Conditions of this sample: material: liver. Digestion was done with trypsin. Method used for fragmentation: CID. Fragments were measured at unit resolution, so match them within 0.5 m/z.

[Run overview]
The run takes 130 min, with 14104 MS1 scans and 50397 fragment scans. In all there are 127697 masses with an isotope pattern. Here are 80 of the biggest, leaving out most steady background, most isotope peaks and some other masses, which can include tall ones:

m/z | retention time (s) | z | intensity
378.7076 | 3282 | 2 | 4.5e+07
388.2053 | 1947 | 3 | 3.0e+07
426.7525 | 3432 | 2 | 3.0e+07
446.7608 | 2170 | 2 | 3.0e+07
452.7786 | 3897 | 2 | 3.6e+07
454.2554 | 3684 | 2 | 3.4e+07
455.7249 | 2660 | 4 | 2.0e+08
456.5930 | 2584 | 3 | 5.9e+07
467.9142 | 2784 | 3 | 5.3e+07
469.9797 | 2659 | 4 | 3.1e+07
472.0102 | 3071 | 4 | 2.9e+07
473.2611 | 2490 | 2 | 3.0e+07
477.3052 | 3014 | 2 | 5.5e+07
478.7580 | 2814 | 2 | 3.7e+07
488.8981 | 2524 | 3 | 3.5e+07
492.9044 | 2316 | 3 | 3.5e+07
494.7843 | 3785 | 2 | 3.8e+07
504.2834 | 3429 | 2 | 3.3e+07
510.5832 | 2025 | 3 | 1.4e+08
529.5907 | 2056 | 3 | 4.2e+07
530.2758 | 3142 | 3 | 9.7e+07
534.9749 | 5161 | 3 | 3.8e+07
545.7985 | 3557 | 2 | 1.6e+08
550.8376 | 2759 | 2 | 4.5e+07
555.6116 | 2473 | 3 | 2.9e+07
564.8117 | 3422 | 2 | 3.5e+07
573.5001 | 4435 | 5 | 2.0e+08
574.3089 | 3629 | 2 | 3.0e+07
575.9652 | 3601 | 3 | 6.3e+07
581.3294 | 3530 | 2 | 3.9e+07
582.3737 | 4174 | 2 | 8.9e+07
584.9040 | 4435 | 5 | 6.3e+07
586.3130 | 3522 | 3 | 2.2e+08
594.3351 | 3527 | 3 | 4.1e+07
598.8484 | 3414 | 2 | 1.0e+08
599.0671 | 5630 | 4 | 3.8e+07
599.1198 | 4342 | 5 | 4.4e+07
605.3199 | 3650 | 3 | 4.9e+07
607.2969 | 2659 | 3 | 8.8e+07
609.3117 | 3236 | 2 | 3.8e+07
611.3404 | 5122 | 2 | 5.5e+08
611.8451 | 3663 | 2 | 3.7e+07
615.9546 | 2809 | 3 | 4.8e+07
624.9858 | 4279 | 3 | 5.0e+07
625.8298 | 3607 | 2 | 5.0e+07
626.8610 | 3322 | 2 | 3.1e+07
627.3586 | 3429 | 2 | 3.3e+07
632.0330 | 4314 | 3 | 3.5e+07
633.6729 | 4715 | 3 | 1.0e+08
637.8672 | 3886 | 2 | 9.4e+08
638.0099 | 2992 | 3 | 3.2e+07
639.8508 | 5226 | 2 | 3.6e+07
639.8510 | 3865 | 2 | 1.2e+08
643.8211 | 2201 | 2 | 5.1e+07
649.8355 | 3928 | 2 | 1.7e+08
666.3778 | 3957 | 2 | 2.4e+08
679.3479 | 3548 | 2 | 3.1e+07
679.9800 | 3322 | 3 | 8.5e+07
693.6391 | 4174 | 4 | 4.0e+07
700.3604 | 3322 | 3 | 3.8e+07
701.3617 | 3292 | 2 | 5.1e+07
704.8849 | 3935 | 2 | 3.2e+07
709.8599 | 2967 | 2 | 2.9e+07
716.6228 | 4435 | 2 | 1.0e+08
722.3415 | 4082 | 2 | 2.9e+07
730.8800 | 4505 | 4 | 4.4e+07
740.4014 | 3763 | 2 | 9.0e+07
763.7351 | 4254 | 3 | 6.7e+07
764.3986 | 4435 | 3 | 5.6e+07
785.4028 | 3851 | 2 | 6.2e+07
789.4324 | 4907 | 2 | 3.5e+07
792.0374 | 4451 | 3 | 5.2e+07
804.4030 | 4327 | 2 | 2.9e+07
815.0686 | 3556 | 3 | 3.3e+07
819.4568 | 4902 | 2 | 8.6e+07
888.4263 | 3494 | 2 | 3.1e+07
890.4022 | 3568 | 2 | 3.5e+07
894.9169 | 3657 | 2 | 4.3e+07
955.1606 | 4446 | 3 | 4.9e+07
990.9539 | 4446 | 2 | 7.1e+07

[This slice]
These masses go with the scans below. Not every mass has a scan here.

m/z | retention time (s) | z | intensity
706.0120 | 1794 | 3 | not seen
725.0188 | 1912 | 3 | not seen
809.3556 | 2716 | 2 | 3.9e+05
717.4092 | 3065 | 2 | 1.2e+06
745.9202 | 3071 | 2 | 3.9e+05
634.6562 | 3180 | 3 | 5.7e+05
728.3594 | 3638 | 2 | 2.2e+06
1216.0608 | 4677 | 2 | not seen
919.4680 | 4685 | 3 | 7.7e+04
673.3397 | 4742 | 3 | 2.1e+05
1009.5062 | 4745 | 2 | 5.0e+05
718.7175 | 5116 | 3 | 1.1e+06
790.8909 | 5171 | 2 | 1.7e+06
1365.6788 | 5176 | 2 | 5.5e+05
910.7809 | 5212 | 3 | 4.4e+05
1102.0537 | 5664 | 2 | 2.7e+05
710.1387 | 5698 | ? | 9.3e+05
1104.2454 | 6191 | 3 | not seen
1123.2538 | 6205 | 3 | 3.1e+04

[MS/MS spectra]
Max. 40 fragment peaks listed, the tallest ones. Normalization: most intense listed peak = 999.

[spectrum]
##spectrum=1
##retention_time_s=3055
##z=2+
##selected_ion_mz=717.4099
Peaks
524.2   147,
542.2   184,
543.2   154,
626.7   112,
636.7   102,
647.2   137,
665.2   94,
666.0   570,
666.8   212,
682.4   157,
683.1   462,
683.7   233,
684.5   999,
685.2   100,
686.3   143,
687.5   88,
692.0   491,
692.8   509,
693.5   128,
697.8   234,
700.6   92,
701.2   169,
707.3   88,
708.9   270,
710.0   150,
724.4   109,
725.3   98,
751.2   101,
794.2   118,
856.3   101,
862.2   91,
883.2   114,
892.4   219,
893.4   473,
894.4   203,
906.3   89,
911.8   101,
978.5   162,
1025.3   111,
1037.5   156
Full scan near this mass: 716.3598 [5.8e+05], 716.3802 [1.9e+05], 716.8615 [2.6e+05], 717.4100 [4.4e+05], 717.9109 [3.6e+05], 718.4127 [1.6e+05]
Ions assigned: 892.4 = y8; 542.2 = b7; 524.2 = b7-H2O; 724.4 = y6; 707.3 = y6-NH3
ID: GGVIAGSPAPPELIR, probability 60%; or none of these, probability 40%

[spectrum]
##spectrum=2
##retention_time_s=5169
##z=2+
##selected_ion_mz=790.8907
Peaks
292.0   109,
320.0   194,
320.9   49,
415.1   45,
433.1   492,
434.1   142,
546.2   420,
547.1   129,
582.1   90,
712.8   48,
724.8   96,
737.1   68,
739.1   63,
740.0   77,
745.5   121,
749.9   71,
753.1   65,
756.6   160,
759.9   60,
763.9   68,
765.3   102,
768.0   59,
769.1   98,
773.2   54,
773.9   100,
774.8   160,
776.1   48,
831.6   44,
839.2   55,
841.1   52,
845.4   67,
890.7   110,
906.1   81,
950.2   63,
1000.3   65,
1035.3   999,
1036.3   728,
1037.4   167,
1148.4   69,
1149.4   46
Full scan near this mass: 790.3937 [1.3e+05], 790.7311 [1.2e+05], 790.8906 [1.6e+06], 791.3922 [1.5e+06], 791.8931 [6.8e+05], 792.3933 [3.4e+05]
Ions assigned: 1035.3 = y8; 1036.3 = y8 isotope; 433.1 = b3; 546.2 = b4; 320.0 = b2; 434.1 = b3 isotope; 547.1 = b4 isotope; 292.0 = a2; 582.1 = y4; 1148.4 = y9; 839.2 = y6; 1149.4 = y9 isotope; 415.1 = b3-H2O
ID: (+57.02)-DFLIPVAWYEDR, probability 60%; or D(+57.02)FLIPVAWYEDR, probability 5%; or none of these, probability 35%

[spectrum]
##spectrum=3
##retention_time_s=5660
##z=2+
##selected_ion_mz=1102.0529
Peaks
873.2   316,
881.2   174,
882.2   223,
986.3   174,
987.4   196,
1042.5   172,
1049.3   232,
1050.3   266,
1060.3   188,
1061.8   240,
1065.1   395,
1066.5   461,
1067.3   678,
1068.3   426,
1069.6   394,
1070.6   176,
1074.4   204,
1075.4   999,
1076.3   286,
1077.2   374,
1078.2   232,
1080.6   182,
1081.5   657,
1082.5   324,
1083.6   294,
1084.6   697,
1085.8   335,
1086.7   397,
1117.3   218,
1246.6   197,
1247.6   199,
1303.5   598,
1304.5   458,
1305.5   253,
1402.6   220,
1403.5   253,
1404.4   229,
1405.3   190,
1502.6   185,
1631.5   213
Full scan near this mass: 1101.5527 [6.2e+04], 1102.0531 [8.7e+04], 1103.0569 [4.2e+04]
Ions assigned: 1067.3 = b11-H2O; 1303.5 = y12; 1304.5 = y12 isotope; 1068.3 = b11-H2O isotope; 873.2 = y8; 882.2 = b9-NH3; 1402.6 = y13; 1117.3 = y10; 1246.6 = y11; 986.3 = y9; 881.2 = b9-H2O
ID: NEGATVEVVGEMLDEAIQVAK via the M+1 peak, probability 80%; or none of these, probability 20%

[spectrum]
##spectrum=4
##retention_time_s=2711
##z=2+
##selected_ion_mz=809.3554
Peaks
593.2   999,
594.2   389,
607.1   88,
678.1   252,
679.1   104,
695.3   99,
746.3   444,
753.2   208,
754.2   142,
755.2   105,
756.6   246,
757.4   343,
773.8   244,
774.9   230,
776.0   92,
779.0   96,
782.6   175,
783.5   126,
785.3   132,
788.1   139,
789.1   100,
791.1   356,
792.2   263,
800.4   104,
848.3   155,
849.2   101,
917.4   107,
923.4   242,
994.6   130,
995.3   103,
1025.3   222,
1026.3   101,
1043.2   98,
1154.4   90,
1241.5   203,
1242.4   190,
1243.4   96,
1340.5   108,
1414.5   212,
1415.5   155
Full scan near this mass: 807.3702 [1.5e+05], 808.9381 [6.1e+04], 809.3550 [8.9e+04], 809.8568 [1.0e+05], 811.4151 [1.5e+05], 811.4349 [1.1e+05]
Ions assigned: 593.2 = y5; 594.2 = y5 isotope; 923.4 = y8; 1025.3 = b9; 1414.5 = b12; 753.2 = y6; 1241.5 = y11; 1242.4 = y11 isotope; 1415.5 = b12 isotope; 1340.5 = y12; 800.4 = parent-H2O 2+; 1026.3 = b9 isotope; 695.3 = b6; 1154.4 = y10
ID: (+57.02)-GYVSC(+57.02)ALGC(+57.02)PYEGK, probability 65%; or none of these, probability 35%

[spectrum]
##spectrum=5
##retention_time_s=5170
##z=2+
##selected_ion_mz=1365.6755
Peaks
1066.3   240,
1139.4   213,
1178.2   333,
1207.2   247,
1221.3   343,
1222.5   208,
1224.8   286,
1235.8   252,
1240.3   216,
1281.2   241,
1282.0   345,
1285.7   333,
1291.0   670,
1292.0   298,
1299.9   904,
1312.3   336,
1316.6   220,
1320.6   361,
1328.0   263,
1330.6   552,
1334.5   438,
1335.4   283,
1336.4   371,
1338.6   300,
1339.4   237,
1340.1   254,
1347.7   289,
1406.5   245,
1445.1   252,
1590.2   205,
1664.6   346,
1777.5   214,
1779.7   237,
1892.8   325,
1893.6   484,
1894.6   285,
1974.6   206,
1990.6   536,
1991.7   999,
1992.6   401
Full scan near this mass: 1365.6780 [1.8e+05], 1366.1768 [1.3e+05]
Ions assigned: 1990.6 = y17; 1893.6 = y16; 1334.5 = y11; 1664.6 = b15; 1221.3 = y10; 1178.2 = b11-NH3 or b21 2+; 1892.8 = b17; 1224.8 = y21 2+; 1894.6 = y16 isotope; 1335.4 = y11 isotope; 1281.2 = y22 2+; 1066.3 = b10; 1777.5 = b16; 1222.5 = y10 isotope
ID: APLQELSPTEEEALRLDFSNNGWL via the M+1 peak, probability 70%; or APLQELSPTEEEALRLDFSNN(+0.98)GWL, probability 20%

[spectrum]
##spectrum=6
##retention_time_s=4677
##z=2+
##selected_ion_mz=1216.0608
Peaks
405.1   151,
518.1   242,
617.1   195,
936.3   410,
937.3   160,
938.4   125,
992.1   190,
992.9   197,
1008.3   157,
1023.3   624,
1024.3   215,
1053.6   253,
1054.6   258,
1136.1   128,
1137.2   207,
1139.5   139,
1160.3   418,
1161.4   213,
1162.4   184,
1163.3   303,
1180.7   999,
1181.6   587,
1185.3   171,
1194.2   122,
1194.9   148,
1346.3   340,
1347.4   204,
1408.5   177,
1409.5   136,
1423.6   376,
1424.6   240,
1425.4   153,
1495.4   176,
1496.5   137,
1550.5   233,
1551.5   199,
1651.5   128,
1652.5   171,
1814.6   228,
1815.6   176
Ions assigned: 1023.3 = y8; 1160.3 = y9; 936.3 = y7; 1346.3 = y10; 518.1 = b4; 1550.5 = y12; 1814.6 = y14; 1024.3 = y8 isotope; 1161.4 = y9 isotope; 1347.4 = y10 isotope; 1551.5 = y12 isotope; 617.1 = b5; 1408.5 = b11; 1495.4 = b12; 1815.6 = y14 isotope; 937.3 = y7 isotope; 405.1 = b3; 1496.5 = b12 isotope; 1409.5 = b11 isotope; 1651.5 = y13
ID: (+57.02)-FAELVYTGFWHSPEC(+57.02)EFVR, probability 70%; or none of these, probability 30%

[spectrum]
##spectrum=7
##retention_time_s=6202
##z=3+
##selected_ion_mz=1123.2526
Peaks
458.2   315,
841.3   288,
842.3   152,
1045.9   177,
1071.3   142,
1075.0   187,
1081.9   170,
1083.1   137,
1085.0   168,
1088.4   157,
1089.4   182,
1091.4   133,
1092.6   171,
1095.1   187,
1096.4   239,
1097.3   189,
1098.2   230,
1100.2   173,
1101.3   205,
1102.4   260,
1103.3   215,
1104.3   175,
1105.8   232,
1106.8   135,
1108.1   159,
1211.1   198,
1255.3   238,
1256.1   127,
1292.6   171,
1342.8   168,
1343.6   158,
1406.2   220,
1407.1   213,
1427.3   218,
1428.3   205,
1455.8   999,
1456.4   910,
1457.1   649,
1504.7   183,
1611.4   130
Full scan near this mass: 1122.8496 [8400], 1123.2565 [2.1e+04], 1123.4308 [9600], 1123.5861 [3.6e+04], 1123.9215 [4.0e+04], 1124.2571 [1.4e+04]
Ions assigned: 1455.8 = b27 2+; 458.2 = y4; 841.3 = y8; 1255.3 = b23-H2O 2+; 1098.2 = y21 2+; 1406.2 = b26 2+; 1504.7 = b28 2+; 1292.6 = b24 2+; 842.3 = y8 isotope; 1611.4 = b30 2+ or y30-H2O 2+
ID: (+57.02)-ASLDRPFTDLESAFYSIVGLSSLGVQVPDVK, probability 35%; or none of these, probability 65%

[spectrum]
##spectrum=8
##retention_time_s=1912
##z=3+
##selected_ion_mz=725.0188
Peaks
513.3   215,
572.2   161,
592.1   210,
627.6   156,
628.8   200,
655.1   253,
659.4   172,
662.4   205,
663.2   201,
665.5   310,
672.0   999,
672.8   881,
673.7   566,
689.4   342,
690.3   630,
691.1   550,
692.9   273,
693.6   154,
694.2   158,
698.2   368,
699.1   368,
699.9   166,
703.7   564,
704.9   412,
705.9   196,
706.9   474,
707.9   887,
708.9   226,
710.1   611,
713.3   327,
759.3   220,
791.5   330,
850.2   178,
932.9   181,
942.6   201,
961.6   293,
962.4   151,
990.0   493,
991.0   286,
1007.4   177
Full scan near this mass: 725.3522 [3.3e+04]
Ions assigned: 707.9 = b13 2+; 990.0 = y20 2+; 791.5 = y15 2+; 961.6 = y19 2+; 759.3 = y8; 592.1 = b6; 662.4 = y13 2+; 932.9 = y18 2+; 850.2 = b8 or b16 2+; 572.2 = b10 2+ or y6-NH3
ID: (+57.02)-HGGPADEERHVGDLGNVTAGK, probability 35%; or none of these, probability 65%

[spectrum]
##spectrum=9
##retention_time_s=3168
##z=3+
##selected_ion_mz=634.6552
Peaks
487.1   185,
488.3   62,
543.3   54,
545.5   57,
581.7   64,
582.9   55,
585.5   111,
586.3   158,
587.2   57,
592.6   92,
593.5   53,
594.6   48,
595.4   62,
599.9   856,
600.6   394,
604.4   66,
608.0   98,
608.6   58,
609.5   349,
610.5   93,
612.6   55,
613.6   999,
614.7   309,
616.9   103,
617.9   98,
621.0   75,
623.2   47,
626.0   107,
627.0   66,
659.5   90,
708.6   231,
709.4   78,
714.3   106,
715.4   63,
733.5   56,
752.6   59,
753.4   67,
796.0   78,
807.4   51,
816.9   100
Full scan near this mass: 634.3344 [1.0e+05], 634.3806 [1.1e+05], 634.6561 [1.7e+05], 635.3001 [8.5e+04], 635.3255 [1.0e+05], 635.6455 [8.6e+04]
Ions assigned: 708.6 = b12 2+; 487.1 = y5; 586.3 = y6; 714.3 = y7; 753.4 = y14 2+; 715.4 = y7 isotope; 488.3 = y5 isotope; 587.2 = y6 isotope
ID: (+57.02)-AHMVTLDYTVQVPGTGR, probability 30%; or none of these, probability 70%

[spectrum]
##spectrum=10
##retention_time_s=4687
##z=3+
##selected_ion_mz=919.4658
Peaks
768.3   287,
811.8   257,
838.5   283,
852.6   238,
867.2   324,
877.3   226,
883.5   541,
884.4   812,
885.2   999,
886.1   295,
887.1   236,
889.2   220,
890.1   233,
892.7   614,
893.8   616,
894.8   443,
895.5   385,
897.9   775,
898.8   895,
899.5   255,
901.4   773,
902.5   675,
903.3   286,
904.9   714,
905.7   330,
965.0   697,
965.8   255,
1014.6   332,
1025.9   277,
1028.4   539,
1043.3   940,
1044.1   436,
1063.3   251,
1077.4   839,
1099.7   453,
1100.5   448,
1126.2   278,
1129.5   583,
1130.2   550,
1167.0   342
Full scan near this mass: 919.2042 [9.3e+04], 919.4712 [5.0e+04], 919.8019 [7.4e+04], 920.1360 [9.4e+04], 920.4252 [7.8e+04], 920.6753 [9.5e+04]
Ions assigned: 1043.3 = y18 2+; 965.0 = y16 2+; 893.8 = b16 2+; 1129.5 = b11; 1099.7 = y19 2+; 1014.6 = y17 2+ or b10; 768.3 = y6-H2O
ID: LGC(+57.02)EVLGVSVDSQFTH(+57.02)LAWINTPR, probability 25%; or LGC(+57.02)EVLGVSVD(+57.02)SQFTHLAWINTPR, probability 5%; or none of these, probability 70%

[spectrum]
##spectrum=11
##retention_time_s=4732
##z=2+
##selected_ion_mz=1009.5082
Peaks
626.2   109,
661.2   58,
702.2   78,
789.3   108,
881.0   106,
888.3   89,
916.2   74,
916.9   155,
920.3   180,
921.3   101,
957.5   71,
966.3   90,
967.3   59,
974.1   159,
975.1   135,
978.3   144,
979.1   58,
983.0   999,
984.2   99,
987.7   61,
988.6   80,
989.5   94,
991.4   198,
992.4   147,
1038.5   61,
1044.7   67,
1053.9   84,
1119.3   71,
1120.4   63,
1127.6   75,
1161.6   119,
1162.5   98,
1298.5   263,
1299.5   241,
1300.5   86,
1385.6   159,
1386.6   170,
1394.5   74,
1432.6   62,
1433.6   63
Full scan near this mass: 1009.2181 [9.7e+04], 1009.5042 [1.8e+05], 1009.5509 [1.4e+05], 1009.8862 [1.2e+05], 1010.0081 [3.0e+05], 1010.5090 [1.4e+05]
Ions assigned: 1298.5 = y11; 1299.5 = y11 isotope; 1386.6 = y12 isotope; 1385.6 = y12; 789.3 = y6; 881.0 = y16 2+; 888.3 = y7 or b10; 702.2 = b8-H2O; 916.2 = y17 2+; 661.2 = y5
ID: SVAC(+57.02)GSASPAELVQC(+57.02)LLQK, probability 90%

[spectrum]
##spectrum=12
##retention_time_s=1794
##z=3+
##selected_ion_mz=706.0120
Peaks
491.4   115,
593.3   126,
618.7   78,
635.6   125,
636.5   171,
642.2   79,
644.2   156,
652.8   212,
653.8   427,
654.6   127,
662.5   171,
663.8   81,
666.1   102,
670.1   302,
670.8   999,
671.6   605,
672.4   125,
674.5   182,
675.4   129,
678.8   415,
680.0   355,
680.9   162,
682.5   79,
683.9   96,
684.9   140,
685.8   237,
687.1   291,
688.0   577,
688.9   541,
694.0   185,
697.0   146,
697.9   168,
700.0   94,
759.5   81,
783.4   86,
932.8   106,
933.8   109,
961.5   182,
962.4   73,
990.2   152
Ions assigned: 961.5 = y19 2+; 662.5 = y13 2+; 990.2 = y20 2+; 593.3 = b11 2+; 759.5 = y8
ID: HGGPADEERHVGDLGNVTAGK, probability 90%

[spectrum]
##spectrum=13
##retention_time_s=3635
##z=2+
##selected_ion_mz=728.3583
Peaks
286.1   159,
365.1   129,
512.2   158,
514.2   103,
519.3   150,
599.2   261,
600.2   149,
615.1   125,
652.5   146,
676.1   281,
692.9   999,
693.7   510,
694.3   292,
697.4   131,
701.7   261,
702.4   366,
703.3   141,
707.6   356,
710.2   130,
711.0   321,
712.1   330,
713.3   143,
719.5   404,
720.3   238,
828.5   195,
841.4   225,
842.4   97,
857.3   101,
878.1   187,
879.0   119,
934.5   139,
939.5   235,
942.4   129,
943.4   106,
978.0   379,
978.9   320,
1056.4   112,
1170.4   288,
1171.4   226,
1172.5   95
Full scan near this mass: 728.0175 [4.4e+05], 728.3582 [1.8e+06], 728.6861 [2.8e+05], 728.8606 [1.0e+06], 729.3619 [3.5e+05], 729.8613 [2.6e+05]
Ions assigned: 719.5 = parent-H2O 2+; 712.1 = y6; 694.3 = y6-H2O; 1170.4 = y10; 599.2 = y5; 1171.4 = y10 isotope; 841.4 = y7; 286.1 = b2; 512.2 = y4; 713.3 = y6 isotope; 365.1 = y3; 942.4 = y8; 615.1 = b5; 1056.4 = y9; 514.2 = b4; 857.3 = b7; 842.4 = y7 isotope
ID: (+57.02)-LDNNTELSFFAK, probability 60%; or LD(+57.02)NNTELSFFAK, probability 10%; or none of these, probability 30%

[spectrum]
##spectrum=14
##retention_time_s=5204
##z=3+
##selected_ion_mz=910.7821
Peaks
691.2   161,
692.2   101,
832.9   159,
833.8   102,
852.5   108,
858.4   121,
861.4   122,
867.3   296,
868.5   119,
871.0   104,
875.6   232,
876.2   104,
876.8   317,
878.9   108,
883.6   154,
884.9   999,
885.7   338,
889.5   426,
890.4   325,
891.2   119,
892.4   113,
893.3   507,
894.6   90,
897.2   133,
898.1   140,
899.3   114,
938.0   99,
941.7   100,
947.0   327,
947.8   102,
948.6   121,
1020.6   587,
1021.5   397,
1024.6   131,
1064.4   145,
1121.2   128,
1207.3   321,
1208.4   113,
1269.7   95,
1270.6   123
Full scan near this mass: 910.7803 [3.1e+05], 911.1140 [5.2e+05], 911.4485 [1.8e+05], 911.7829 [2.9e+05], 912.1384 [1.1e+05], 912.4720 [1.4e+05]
Ions assigned: 1020.6 = b18 2+; 889.5 = b16 2+; 947.0 = b17 2+; 1207.3 = b22 2+; 691.2 = y6; 832.9 = y14 2+ or b15 2+; 1064.4 = b19 2+; 1121.2 = b20 2+; 938.0 = b17-H2O 2+
ID: APLQELSPTEEEALRLDFSNN(+0.98)GWL, probability 65%; or APLQELSPTEEEALRLDFSN(+0.98)NGWL, probability 10%; or none of these, probability 25%

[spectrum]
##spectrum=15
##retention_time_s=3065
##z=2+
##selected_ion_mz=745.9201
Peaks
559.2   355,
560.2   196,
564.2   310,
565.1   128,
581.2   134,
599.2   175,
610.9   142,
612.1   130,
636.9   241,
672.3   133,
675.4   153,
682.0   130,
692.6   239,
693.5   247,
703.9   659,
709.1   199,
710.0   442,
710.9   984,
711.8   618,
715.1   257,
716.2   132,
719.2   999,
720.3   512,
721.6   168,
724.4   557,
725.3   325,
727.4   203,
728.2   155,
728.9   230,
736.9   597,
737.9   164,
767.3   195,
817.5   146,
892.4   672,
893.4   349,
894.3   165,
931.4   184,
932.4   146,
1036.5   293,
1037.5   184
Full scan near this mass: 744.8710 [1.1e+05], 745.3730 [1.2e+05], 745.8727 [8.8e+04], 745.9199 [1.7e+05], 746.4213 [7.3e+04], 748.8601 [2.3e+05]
Ions assigned: 892.4 = y8; 736.9 = parent-H2O 2+; 724.4 = y6; 893.4 = y8 isotope; 725.3 = y6 isotope; 1036.5 = y10; 767.3 = b9; 1037.5 = y10 isotope; 599.2 = b7; 610.9 = y12 2+; 581.2 = b7-H2O
ID: (+57.02)-GGVIAGSPAPPELIR, probability 30%; or none of these, probability 70%

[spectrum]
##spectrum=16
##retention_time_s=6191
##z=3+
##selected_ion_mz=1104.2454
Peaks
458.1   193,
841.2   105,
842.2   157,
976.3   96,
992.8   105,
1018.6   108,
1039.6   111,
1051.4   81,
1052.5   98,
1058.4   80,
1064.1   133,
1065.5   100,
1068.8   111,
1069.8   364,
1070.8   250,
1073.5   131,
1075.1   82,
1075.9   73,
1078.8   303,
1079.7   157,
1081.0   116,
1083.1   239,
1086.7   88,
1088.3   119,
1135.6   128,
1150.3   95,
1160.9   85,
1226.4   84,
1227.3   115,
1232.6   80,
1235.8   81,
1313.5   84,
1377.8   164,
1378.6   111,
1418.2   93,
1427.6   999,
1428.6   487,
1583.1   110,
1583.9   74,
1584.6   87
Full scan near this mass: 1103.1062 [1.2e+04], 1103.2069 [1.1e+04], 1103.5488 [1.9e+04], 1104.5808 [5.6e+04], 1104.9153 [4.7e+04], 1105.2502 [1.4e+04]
Ions assigned: 1427.6 = b27 2+; 1083.1 = b20-H2O 2+; 458.1 = y4; 1377.8 = b26 2+; 1135.6 = b21 2+; 1583.1 = b30 2+; 841.2 = y8; 1418.2 = b27-H2O 2+; 1313.5 = b25 2+; 1235.8 = b23 2+
ID: ASLDRPFTDLESAFYSIVGLSSLGVQVPDVK, probability 60%; or none of these, probability 40%

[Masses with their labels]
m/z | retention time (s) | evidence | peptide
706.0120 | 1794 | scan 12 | HGGPADEERHVGDLGNVTAGK
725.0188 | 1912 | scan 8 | (+57.02)-HGGPADEERHVGDLGNVTAGK (only a guess)
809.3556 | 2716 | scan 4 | (+57.02)-GYVSC(+57.02)ALGC(+57.02)PYEGK (uncertain)
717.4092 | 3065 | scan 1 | GGVIAGSPAPPELIR (uncertain)
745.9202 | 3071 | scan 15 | (+57.02)-GGVIAGSPAPPELIR (only a guess)
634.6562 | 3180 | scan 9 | (+57.02)-AHMVTLDYTVQVPGTGR (only a guess)
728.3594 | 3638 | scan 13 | (+57.02)-LDNNTELSFFAK (uncertain)
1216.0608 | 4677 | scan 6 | (+57.02)-FAELVYTGFWHSPEC(+57.02)EFVR (uncertain)
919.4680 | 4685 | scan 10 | LGC(+57.02)EVLGVSVDSQFTH(+57.02)LAWINTPR (only a guess)
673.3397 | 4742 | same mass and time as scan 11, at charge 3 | SVAC(+57.02)GSASPAELVQC(+57.02)LLQK
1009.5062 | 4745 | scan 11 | SVAC(+57.02)GSASPAELVQC(+57.02)LLQK
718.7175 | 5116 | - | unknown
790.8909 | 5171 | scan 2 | (+57.02)-DFLIPVAWYEDR (uncertain)
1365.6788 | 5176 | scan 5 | APLQELSPTEEEALRLDFSNNGWL via the M+1 peak (uncertain)
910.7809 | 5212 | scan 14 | APLQELSPTEEEALRLDFSNN(+0.98)GWL (uncertain)
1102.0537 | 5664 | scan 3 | NEGATVEVVGEMLDEAIQVAK via the M+1 peak (uncertain)
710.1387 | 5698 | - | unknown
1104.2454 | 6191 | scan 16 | ASLDRPFTDLESAFYSIVGLSSLGVQVPDVK (uncertain)
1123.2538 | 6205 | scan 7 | (+57.02)-ASLDRPFTDLESAFYSIVGLSSLGVQVPDVK (only a guess)